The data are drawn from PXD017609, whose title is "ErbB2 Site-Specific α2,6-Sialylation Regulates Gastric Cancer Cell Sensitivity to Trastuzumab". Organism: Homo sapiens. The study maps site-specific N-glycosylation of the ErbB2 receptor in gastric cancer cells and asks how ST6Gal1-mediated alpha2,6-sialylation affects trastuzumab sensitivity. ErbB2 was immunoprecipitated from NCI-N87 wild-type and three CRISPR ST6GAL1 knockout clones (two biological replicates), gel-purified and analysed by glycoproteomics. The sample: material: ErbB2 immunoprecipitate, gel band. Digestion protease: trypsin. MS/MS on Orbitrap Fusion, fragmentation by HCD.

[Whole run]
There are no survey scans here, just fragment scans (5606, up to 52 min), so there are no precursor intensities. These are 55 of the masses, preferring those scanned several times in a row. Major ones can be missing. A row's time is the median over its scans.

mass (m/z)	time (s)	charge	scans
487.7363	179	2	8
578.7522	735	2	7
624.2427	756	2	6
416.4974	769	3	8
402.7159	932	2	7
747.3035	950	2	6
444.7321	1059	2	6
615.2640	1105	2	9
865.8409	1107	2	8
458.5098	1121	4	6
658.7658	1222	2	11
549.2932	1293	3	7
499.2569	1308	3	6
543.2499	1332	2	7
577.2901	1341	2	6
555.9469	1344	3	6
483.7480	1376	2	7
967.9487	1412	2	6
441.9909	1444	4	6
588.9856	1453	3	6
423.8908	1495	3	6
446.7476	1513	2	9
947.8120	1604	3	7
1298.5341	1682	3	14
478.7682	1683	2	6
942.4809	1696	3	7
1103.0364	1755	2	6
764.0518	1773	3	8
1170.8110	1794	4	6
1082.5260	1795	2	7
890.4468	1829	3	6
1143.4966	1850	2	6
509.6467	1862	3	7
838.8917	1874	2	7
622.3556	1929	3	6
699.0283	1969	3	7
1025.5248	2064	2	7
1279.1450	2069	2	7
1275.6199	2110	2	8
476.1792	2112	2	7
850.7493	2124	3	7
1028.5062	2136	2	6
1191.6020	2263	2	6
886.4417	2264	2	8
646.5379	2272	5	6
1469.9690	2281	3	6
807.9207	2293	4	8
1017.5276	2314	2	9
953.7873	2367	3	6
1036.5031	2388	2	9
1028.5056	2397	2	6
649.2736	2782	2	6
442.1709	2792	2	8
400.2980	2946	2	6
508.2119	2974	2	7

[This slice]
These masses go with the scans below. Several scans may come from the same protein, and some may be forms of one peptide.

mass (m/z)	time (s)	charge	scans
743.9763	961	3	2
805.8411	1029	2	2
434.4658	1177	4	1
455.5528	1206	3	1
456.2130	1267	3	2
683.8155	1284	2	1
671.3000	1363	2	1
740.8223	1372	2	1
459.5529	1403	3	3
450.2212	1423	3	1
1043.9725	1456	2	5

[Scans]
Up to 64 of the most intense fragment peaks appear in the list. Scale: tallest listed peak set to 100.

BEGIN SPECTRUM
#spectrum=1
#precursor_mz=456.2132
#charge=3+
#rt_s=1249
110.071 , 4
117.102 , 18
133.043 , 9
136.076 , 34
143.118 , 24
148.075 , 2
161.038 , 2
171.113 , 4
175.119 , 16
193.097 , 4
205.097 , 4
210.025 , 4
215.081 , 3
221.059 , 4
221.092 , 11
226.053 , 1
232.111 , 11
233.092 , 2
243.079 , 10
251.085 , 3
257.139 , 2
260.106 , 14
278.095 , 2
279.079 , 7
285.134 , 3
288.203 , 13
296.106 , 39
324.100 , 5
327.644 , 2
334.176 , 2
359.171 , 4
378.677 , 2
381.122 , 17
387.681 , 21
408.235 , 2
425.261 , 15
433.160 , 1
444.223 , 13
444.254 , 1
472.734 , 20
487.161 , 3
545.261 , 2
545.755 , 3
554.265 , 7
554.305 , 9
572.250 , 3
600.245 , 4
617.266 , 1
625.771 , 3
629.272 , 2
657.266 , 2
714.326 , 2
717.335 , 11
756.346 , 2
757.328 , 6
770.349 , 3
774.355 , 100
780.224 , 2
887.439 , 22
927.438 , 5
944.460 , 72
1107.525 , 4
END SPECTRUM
Peak assignments: [(175.119, "y1 +R"), (288.203, "y2 +L"), (425.261, "y3 +H"), (554.305, "y4 +E"), (717.335, "y5 +M(diox)"), (359.171, "y5++"), (774.355, "y6 +G"), (387.681, "y6++"), (887.439, "y7 +L"), (444.223, "y7++"), (944.460, "y8 +G"), (472.734, "y8++"), (1107.525, "y9 +Y"), (554.265, "y9++"), (260.106, "b2 +VC(cam)"), (408.235, "y3-NH3"), (756.346, "y6-H2O"), (757.328, "y6-NH3"), (378.677, "y6-H2O++"), (927.438, "y8-NH3"), (545.261, "y9-H2O++"), (545.755, "y9-NH3++"), (625.771, "y10-NH3++"), (232.111, "a2"), (143.118, "int. GL-CO"), (171.113, "int. GL"), (193.097, "int. YG-CO"), (221.059, "int. GM(diox)"), (221.092, "int. YG"), (296.106, "int. C(cam)Y-CO"), (324.100, "int. C(cam)Y"), (334.176, "int. YGL"), (381.122, "int. C(cam)YG"), (487.161, "int. GM(diox)EH"), (110.071, "imm(H)"), (133.043, "imm(C(cam))"), (136.076, "imm(Y)")]
Sequences that fit:
1. VC(cam)YGLGM(diox)EHLR (0.90)
Source protein: Receptor tyrosine-protein kinase erbB-2 (ERBB2, P04626)

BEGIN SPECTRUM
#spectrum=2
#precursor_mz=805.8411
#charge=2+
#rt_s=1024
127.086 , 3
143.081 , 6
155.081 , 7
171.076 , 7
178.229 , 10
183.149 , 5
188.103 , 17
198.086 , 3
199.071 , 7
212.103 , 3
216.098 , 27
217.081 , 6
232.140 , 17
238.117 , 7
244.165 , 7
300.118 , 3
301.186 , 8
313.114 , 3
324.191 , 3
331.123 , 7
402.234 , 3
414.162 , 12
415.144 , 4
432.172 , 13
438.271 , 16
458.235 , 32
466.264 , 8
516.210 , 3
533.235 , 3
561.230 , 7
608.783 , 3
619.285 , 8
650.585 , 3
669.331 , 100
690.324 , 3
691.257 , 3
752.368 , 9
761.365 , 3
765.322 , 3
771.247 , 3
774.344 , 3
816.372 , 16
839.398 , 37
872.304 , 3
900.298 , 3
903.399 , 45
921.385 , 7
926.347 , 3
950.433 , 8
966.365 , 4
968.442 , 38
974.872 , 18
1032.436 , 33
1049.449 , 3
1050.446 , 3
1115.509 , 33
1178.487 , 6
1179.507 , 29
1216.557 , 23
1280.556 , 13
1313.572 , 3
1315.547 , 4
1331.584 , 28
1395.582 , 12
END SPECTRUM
Peak assignments: [(232.140, "y2 +GR"), (458.235, "y4 +PE"), (669.331, "y6 +PN"), (816.372, "y7 +M(ox)"), (903.399, "y8 +S"), (1032.436, "y9 +E"), (1179.507, "y10 +F"), (1280.556, "y11 +T"), (1395.582, "y12 +D"), (216.098, "b2 +NT"), (331.123, "b3 +D"), (432.172, "b4 +T"), (752.368, "y7-CH4SO"), (839.398, "y8-CH4SO"), (968.442, "y9-CH4SO"), (1115.509, "y10-CH4SO"), (1216.557, "y11-CH4SO"), (1331.584, "y12-CH4SO"), (198.086, "b2-H2O"), (199.071, "b2-NH3"), (313.114, "b3-H2O"), (414.162, "b4-H2O"), (415.144, "b4-NH3"), (561.230, "b5-H2O"), (691.257, "b6-NH3"), (1315.547, "b12-CH4SO"), (188.103, "a2"), (212.103, "int. PN"), (217.081, "int. TD")]
Sequences that fit:
1. NTDTFESM(ox)PNPEGR (0.99)
Source protein: Receptor tyrosine-protein kinase erbB-2 (ERBB2, P04626)

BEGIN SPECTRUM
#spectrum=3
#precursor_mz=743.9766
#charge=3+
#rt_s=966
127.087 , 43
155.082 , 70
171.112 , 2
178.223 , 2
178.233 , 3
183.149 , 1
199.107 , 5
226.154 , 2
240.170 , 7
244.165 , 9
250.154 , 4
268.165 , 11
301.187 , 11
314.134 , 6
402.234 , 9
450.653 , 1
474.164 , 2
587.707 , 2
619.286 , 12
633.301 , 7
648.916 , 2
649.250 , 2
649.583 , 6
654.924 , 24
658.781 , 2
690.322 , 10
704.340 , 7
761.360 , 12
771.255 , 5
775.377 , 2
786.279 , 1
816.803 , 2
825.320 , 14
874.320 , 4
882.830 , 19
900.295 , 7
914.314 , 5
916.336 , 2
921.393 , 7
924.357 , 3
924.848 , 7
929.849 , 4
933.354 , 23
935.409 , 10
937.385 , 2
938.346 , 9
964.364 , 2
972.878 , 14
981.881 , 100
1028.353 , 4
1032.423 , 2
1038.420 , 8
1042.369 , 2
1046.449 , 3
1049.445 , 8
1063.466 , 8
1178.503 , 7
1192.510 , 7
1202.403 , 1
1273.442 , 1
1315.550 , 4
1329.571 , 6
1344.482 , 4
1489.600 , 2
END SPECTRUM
Peak assignments: [(244.165, "y2 +PK"), (301.187, "y3 +G"), (402.234, "y4 +T"), (619.286, "y6 +GC(cam)"), (690.322, "y7 +A"), (761.360, "y8 +A"), (921.393, "y9 +C(cam)"), (1049.445, "y10 +Q"), (1315.550, "y12 +HE"), (1489.600, "y13 +C(pam)"), (825.320, "y14++ +C(cam)"), (882.830, "y15++ +D"), (933.354, "y16++ +T"), (981.881, "y17++ +P"), (654.924, "y17+++"), (1038.420, "y18++ +L"), (155.082, "b2 +GP"), (268.165, "b3 +L"), (226.154, "y2-H2O"), (1032.423, "y10-NH3"), (816.803, "y14-NH3++"), (874.320, "y15-NH3++"), (924.357, "y16-H2O++"), (924.848, "y16-NH3++"), (972.878, "y17-H2O++"), (250.154, "b3-H2O"), (127.087, "a2"), (240.170, "a3"), (171.112, "int. PT-CO"), (199.107, "int. PT"), (314.134, "int. PTD"), (474.164, "int. PTDC(cam)")]
Sequences that fit:
1. GPLPTDC(cam)C(pam)HEQC(cam)AAGC(cam)TGPK (0.90)
Source protein: Receptor tyrosine-protein kinase erbB-2 (ERBB2, P04626)

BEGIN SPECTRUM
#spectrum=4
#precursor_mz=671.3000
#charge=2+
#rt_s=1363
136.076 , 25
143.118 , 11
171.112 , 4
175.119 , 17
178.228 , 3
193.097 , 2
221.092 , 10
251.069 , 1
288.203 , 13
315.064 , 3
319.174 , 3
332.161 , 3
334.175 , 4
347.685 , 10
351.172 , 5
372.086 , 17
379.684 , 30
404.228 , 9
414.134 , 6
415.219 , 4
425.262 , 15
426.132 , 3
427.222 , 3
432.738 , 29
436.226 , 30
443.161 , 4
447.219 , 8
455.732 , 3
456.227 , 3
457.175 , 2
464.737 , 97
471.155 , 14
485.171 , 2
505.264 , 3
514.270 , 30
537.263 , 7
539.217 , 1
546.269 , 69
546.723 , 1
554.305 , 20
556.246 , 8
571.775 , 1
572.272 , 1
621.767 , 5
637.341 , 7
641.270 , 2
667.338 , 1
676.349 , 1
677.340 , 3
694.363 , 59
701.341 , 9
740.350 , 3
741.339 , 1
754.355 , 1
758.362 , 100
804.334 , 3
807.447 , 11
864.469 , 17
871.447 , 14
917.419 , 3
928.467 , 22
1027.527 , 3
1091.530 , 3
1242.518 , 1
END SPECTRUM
Against scan 1, this peptide measures about 25.03 Da lighter. Shared peaks include scan 1's y1, y2, y3 and y4.
Peak assignments: [(175.119, "y1 +R"), (288.203, "y2 +L"), (425.262, "y3 +H"), (554.305, "y4 +E"), (701.341, "y5 +M(ox)"), (351.172, "y5++"), (758.362, "y6 +G"), (379.684, "y6++"), (871.447, "y7 +L"), (436.226, "y7++"), (928.467, "y8 +G"), (464.737, "y8++"), (1091.530, "y9 +Y"), (546.269, "y9++"), (1242.518, "y10 +C(triox)"), (621.767, "y10++"), (251.069, "b2 +VC(triox)"), (414.134, "b3 +Y"), (471.155, "b4 +G"), (637.341, "y5-CH4SO"), (319.174, "y5-CH4SO++"), (694.363, "y6-CH4SO"), (740.350, "y6-H2O"), (741.339, "y6-NH3"), (347.685, "y6-CH4SO++"), (807.447, "y7-CH4SO"), (404.228, "y7-CH4SO++"), (427.222, "y7-H2O++"), (864.469, "y8-CH4SO"), (432.738, "y8-CH4SO++"), (455.732, "y8-H2O++"), (456.227, "y8-NH3++"), (1027.527, "y9-CH4SO"), (514.270, "y9-CH4SO++"), (537.263, "y9-H2O++"), (443.161, "a4"), (143.118, "int. GL-CO"), (171.112, "int. GL"), (193.097, "int. YG-CO"), (221.092, "int. YG"), (315.064, "int. C(triox)Y"), (334.175, "int. YGL"), (372.086, "int. C(triox)YG"), (485.171, "int. C(triox)YGL"), (136.076, "imm(Y)")]
Sequences that fit:
1. VC(triox)YGLGM(ox)EHLR (0.90)
Source protein: Receptor tyrosine-protein kinase erbB-2 (ERBB2, P04626)

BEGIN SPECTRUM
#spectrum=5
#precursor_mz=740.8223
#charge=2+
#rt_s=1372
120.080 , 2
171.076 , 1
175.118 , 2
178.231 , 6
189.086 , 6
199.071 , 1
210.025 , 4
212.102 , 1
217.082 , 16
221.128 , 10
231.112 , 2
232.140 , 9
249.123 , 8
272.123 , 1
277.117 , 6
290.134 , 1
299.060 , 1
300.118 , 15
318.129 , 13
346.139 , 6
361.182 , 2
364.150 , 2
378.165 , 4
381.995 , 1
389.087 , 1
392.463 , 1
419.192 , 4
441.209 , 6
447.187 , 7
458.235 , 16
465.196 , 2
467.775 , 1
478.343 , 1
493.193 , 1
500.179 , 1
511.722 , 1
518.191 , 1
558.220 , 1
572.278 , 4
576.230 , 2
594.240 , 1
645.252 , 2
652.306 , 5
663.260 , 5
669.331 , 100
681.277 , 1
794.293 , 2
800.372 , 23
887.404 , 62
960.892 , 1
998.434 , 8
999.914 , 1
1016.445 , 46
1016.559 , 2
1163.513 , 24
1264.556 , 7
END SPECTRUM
Against scan 2, this peptide measures about 130.04 Da lighter. The peaks in common include that scan's y2, y4 and y6.
Peak assignments: [(175.118, "y1 +R"), (232.140, "y2 +G"), (361.182, "y3 +E"), (458.235, "y4 +P"), (572.278, "y5 +N"), (669.331, "y6 +P"), (800.372, "y7 +M"), (887.404, "y8 +S"), (1016.445, "y9 +E"), (1163.513, "y10 +F"), (1264.556, "y11 +T"), (217.082, "b2 +TD"), (318.129, "b3 +T"), (465.196, "b4 +F"), (594.240, "b5 +E"), (681.277, "b6 +S"), (441.209, "y4-NH3"), (652.306, "y6-NH3"), (998.434, "y9-H2O"), (199.071, "b2-H2O"), (300.118, "b3-H2O"), (447.187, "b4-H2O"), (576.230, "b5-H2O"), (663.260, "b6-H2O"), (189.086, "a2"), (290.134, "a3"), (212.102, "int. PN"), (221.128, "int. TF-CO"), (231.112, "int. TF-H2O"), (249.123, "int. TF"), (277.117, "int. FE"), (346.139, "int. DTF-H2O"), (364.150, "int. DTF"), (378.165, "int. TFE"), (493.193, "int. DTFE"), (120.080, "imm(F)")]
Sequences that fit:
1. TDTFESMPNPEGR (0.99)
Source protein: Receptor tyrosine-protein kinase erbB-2 (ERBB2, P04626)

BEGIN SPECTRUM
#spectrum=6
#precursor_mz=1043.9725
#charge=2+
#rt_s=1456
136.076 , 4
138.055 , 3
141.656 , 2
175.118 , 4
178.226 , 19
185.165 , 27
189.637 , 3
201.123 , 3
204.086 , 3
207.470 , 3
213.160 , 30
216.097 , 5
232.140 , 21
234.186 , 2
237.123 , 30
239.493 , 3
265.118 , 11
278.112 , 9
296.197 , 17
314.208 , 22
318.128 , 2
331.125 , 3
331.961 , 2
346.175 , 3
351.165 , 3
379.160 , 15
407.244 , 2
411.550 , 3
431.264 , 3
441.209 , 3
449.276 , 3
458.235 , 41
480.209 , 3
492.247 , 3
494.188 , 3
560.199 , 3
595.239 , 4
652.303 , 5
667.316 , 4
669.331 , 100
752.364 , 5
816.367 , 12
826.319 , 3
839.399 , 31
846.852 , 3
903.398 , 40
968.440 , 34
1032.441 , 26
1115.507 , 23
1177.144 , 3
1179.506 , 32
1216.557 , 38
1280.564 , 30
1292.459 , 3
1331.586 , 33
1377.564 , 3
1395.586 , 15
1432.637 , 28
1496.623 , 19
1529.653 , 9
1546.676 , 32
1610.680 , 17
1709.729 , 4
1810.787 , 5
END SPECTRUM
Relative to scan 2, the neutral mass is about 476.26 Da heavier. Shared peaks include scan 2's y4, y6, y7, y8, y9, y10, y11 and y12.
Peak assignments: [(175.118, "y1 +R"), (232.140, "y2 +G"), (458.235, "y4 +PE"), (669.331, "y6 +PN"), (816.367, "y7 +M(ox)"), (903.398, "y8 +S"), (1032.441, "y9 +E"), (1179.506, "y10 +F"), (1280.564, "y11 +T"), (1395.586, "y12 +D"), (1496.623, "y13 +T"), (1610.680, "y14 +N"), (213.160, "b2 +LV"), (314.208, "b3 +T"), (441.209, "y4-NH3"), (652.303, "y6-NH3"), (752.364, "y7-CH4SO"), (839.399, "y8-CH4SO"), (968.440, "y9-CH4SO"), (1115.507, "y10-CH4SO"), (1216.557, "y11-CH4SO"), (1331.586, "y12-CH4SO"), (1377.564, "y12-H2O"), (1432.637, "y13-CH4SO"), (1546.676, "y14-CH4SO"), (1810.787, "y16-CH4SO"), (296.197, "b3-H2O"), (1709.729, "b15-NH3"), (185.165, "a2"), (201.123, "int. VT"), (216.097, "int. NT"), (237.123, "int. TY-CO"), (265.118, "int. TY"), (278.112, "int. YN"), (318.128, "int. TDT"), (331.125, "int. NTD"), (379.160, "int. TYN"), (480.209, "int. TYNT"), (494.188, "int. YNTD"), (136.076, "imm(Y)")]
Sequences that fit:
1. LVTYNTDTFESM(ox)PNPEGR (0.99)
Source protein: Receptor tyrosine-protein kinase erbB-2 (ERBB2, P04626)

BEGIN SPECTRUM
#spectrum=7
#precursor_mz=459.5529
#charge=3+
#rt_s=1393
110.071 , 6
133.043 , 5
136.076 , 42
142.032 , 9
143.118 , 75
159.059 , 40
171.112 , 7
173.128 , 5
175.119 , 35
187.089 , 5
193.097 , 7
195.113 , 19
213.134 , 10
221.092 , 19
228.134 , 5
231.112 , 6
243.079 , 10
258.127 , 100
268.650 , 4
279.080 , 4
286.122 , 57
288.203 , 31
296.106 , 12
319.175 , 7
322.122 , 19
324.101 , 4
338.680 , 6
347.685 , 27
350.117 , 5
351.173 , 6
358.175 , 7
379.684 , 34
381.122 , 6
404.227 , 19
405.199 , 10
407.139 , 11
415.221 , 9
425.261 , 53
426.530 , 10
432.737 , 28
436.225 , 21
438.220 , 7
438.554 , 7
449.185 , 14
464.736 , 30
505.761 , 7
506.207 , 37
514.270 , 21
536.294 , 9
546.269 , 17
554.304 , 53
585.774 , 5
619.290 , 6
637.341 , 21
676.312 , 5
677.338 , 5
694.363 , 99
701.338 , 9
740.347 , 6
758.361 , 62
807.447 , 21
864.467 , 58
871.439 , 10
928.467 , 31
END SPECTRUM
Relative to scan 4, this peptide measures about 35.05 Da heavier. Recurring here: that scan's y5++, y6, y6++, y7, y7++, y8, y8++ and y9++. Moved by the same mass: that scan's b2 to 286.122, b3 to 449.185, b4 to 506.207.
Peak assignments: [(175.119, "y1 +R"), (288.203, "y2 +L"), (425.261, "y3 +H"), (213.134, "y3++"), (554.304, "y4 +E"), (701.338, "y5 +M(ox)"), (351.173, "y5++"), (758.361, "y6 +G"), (379.684, "y6++"), (871.439, "y7 +L"), (436.225, "y7++"), (928.467, "y8 +G"), (464.736, "y8++"), (546.269, "y9++ +Y"), (286.122, "b2 +(+26)-VC(cam)"), (449.185, "b3 +Y"), (506.207, "b4 +G"), (619.290, "b5 +L"), (676.312, "b6 +G"), (536.294, "y4-H2O"), (268.650, "y4-H2O++"), (637.341, "y5-CH4SO"), (319.175, "y5-CH4SO++"), (694.363, "y6-CH4SO"), (740.347, "y6-H2O"), (347.685, "y6-CH4SO++"), (807.447, "y7-CH4SO"), (404.227, "y7-CH4SO++"), (864.467, "y8-CH4SO"), (432.737, "y8-CH4SO++"), (514.270, "y9-CH4SO++"), (258.127, "a2"), (438.220, "precursor-CH4SO+++"), (143.118, "int. GL-CO"), (171.112, "int. GL"), (193.097, "int. YG-CO"), (221.092, "int. YG"), (228.134, "int. GLG"), (296.106, "int. C(cam)Y-CO"), (324.101, "int. C(cam)Y"), (381.122, "int. C(cam)YG"), (110.071, "imm(H)"), (133.043, "imm(C(cam))"), (136.076, "imm(Y)"), (438.554, "precursor-CH4SO+++ iso1")]
Sequences that fit:
1. (+26)-VC(cam)YGLGM(ox)EHLR (0.90)
Source protein: Receptor tyrosine-protein kinase erbB-2 (ERBB2, P04626)

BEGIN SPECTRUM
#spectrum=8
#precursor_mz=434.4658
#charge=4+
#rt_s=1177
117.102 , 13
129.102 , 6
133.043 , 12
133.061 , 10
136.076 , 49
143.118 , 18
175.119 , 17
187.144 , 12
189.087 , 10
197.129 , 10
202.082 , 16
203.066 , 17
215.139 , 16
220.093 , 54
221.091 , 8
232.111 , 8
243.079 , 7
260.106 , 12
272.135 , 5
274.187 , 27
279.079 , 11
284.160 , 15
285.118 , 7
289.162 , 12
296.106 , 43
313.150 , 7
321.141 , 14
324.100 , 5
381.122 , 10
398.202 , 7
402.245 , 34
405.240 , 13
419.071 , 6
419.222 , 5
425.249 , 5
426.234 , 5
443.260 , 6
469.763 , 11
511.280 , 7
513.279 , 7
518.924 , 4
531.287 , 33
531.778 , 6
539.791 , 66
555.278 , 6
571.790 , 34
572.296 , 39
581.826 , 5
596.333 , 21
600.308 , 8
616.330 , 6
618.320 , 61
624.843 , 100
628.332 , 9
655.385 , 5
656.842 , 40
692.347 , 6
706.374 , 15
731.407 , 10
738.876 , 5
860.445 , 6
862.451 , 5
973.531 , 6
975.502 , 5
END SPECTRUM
Relative to scan 1, this peptide measures about 368.22 Da heavier. Shared peaks include that scan's b2 and y1. Moved by the same mass, divided by the ion's charge: scan 1's y6++ to 571.790 (y9++ here), y7++ to 628.332 (y10++ here), y8++ to 656.842 (y11++ here).
Peak assignments: [(175.119, "y1 +R"), (274.187, "y2 +V"), (405.240, "y6++"), (469.763, "y7++ +E"), (571.790, "y9++ +GM(ox)"), (628.332, "y10++ +L"), (419.222, "y10+++"), (656.842, "y11++ +G"), (260.106, "b2 +VC(cam)"), (655.385, "y5-NH3"), (539.791, "y9-CH4SO++"), (596.333, "y10-CH4SO++"), (624.843, "y11-CH4SO++"), (232.111, "a2"), (381.122, "int. C(cam)YG"), (133.043, "imm(C(cam))"), (136.076, "imm(Y)"), (572.296, "y9++ iso1")]
Sequences that fit:
1. VC(cam)YGLGM(ox)EHLREVR (0.99)
Source protein: Receptor tyrosine-protein kinase erbB-2 (ERBB2, P04626)

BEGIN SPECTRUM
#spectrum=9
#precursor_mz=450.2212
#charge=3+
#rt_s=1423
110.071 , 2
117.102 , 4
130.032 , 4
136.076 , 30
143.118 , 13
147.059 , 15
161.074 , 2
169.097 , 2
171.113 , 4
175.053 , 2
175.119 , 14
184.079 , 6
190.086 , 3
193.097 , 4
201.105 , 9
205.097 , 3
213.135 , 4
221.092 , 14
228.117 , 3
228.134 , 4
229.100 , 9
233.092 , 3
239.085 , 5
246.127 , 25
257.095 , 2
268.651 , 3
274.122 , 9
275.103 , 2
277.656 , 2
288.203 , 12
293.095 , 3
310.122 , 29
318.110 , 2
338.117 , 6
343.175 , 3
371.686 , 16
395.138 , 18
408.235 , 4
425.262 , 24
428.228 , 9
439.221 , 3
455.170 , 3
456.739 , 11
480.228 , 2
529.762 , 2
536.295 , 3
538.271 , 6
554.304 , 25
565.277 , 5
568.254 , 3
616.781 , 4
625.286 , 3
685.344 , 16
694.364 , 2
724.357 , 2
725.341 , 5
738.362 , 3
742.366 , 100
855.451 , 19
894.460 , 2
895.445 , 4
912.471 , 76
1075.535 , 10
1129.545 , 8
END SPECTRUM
Compared with scan 1, the neutral mass is about 17.98 Da lighter. Recurring here: that scan's y1, y2, y3 and y4.
Peak assignments: [(175.119, "y1 +R"), (288.203, "y2 +L"), (425.262, "y3 +H"), (213.135, "y3++"), (554.304, "y4 +E"), (277.656, "y4++"), (685.344, "y5 +M"), (343.175, "y5++"), (742.366, "y6 +G"), (371.686, "y6++"), (855.451, "y7 +L"), (428.228, "y7++"), (912.471, "y8 +G"), (456.739, "y8++"), (1075.535, "y9 +Y"), (538.271, "y9++"), (274.122, "b2 +VC(pam)"), (408.235, "y3-NH3"), (536.295, "y4-H2O"), (268.651, "y4-H2O++"), (724.357, "y6-H2O"), (725.341, "y6-NH3"), (894.460, "y8-H2O"), (895.445, "y8-NH3"), (529.762, "y9-NH3++"), (616.781, "y10-NH3++"), (246.127, "a2"), (143.118, "int. GL-CO"), (171.113, "int. GL"), (193.097, "int. YG-CO"), (221.092, "int. YG"), (228.134, "int. GLG"), (310.122, "int. C(pam)Y-CO"), (318.110, "int. GME"), (338.117, "int. C(pam)Y"), (395.138, "int. C(pam)YG"), (455.170, "int. GMEH"), (110.071, "imm(H)"), (136.076, "imm(Y)")]
Sequences that fit:
1. VC(pam)YGLGMEHLR (0.70)
Source protein: Receptor tyrosine-protein kinase erbB-2 (ERBB2, P04626), if the peptide is right

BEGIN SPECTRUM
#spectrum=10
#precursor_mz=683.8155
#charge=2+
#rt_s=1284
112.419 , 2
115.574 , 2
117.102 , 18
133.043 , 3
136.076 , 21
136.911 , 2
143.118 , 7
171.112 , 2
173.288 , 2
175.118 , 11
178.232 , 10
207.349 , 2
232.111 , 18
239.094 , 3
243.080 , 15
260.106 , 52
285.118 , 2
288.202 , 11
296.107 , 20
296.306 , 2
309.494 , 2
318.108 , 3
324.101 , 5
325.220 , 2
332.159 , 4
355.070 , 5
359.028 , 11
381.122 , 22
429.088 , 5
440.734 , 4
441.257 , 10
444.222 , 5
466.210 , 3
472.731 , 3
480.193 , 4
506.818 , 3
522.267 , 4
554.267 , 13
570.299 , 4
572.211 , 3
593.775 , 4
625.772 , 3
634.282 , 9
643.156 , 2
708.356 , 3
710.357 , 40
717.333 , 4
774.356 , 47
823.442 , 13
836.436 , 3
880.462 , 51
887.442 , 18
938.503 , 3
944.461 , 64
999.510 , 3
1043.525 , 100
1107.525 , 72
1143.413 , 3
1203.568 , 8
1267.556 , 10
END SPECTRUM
Against scan 4, the neutral mass is about 25.03 Da heavier. The peaks in common include that scan's y1 and y2. Moved by the same mass, divided by the ion's charge: scan 4's y10 to 1267.556, y10++ to 634.282.
Peak assignments: [(175.118, "y1 +R"), (288.202, "y2 +L"), (441.257, "y3 +H(ox)"), (570.299, "y4 +E"), (717.333, "y5 +M(ox)"), (774.356, "y6 +G"), (887.442, "y7 +L"), (444.222, "y7++"), (944.461, "y8 +G"), (472.731, "y8++"), (1107.525, "y9 +Y"), (554.267, "y9++"), (1267.556, "y10 +C(cam)"), (634.282, "y10++"), (260.106, "b2 +VC(cam)"), (480.193, "b4 +YG"), (710.357, "y6-CH4SO"), (823.442, "y7-CH4SO"), (880.462, "y8-CH4SO"), (440.734, "y8-CH4SO++"), (1043.525, "y9-CH4SO"), (522.267, "y9-CH4SO++"), (625.772, "y10-NH3++"), (232.111, "a2"), (143.118, "int. GL-CO"), (171.112, "int. GL"), (296.107, "int. C(cam)Y-CO"), (324.101, "int. C(cam)Y"), (381.122, "int. C(cam)YG"), (133.043, "imm(C(cam))"), (136.076, "imm(Y)")]
Sequences that fit:
1. VC(cam)YGLGM(ox)EH(ox)LR (0.90)
Source protein: Receptor tyrosine-protein kinase erbB-2 (ERBB2, P04626)

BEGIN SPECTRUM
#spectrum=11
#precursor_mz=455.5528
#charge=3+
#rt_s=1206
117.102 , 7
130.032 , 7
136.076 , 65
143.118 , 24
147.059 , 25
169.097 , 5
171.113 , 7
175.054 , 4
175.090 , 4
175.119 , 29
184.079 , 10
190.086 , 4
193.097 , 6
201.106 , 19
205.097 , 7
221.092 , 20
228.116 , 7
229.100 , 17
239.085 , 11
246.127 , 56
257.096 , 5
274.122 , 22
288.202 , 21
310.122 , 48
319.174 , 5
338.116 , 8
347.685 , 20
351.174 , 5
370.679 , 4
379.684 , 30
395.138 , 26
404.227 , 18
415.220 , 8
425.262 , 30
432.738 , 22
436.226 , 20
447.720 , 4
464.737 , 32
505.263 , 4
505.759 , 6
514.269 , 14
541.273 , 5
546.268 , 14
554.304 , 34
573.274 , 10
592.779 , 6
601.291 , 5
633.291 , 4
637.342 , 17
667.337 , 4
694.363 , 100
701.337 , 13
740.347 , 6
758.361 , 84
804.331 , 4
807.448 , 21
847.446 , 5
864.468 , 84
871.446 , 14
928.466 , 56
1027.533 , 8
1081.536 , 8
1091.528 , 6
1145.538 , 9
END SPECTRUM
Relative to scan 10, the neutral mass is about 1.98 Da lighter. Recurring here: that scan's y1 and y2. Shifted by that mass, divided by the ion's charge: that scan's y10++ to 633.291.
Peak assignments: [(175.119, "y1 +R"), (288.202, "y2 +L"), (425.262, "y3 +H"), (554.304, "y4 +E"), (701.337, "y5 +M(ox)"), (351.174, "y5++"), (758.361, "y6 +G"), (379.684, "y6++"), (871.446, "y7 +L"), (436.226, "y7++"), (928.466, "y8 +G"), (464.737, "y8++"), (1091.528, "y9 +Y"), (546.268, "y9++"), (633.291, "y10++ +C(pam)"), (274.122, "b2 +VC(pam)"), (637.342, "y5-CH4SO"), (319.174, "y5-CH4SO++"), (694.363, "y6-CH4SO"), (740.347, "y6-H2O"), (347.685, "y6-CH4SO++"), (370.679, "y6-H2O++"), (807.448, "y7-CH4SO"), (404.227, "y7-CH4SO++"), (864.468, "y8-CH4SO"), (432.738, "y8-CH4SO++"), (1027.533, "y9-CH4SO"), (514.269, "y9-CH4SO++"), (601.291, "y10-CH4SO++"), (246.127, "a2"), (143.118, "int. GL-CO"), (171.113, "int. GL"), (193.097, "int. YG-CO"), (221.092, "int. YG"), (310.122, "int. C(pam)Y-CO"), (338.116, "int. C(pam)Y"), (395.138, "int. C(pam)YG"), (136.076, "imm(Y)")]
Sequences that fit:
1. VC(pam)YGLGM(ox)EHLR (0.90)
Source protein: Receptor tyrosine-protein kinase erbB-2 (ERBB2, P04626)

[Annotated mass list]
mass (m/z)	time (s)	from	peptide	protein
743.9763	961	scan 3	GPLPTDC(cam)C(pam)HEQC(cam)AAGC(cam)TGPK	ERBB2
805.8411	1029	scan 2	NTDTFESM(ox)PNPEGR	ERBB2
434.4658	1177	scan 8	VC(cam)YGLGM(ox)EHLREVR	ERBB2
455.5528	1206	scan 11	VC(pam)YGLGM(ox)EHLR	ERBB2
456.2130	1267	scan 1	VC(cam)YGLGM(diox)EHLR	ERBB2
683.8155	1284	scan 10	VC(cam)YGLGM(ox)EH(ox)LR	ERBB2
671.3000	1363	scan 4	VC(triox)YGLGM(ox)EHLR	ERBB2
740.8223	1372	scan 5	TDTFESMPNPEGR	ERBB2
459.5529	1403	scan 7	(+26)-VC(cam)YGLGM(ox)EHLR	ERBB2
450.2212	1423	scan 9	VC(pam)YGLGMEHLR (uncertain)	ERBB2, if the peptide is right
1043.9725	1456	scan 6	LVTYNTDTFESM(ox)PNPEGR	ERBB2

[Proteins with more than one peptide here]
- Scans 1, 2, 3, 4, 5, 6, 7, 8, 10 and 11: 6 peptides of Receptor tyrosine-protein kinase erbB-2 (ERBB2, P04626). These scans cover residues 229-248, 271-288 and 341-354 of its 1255 residues. Scan 9 may belong here too.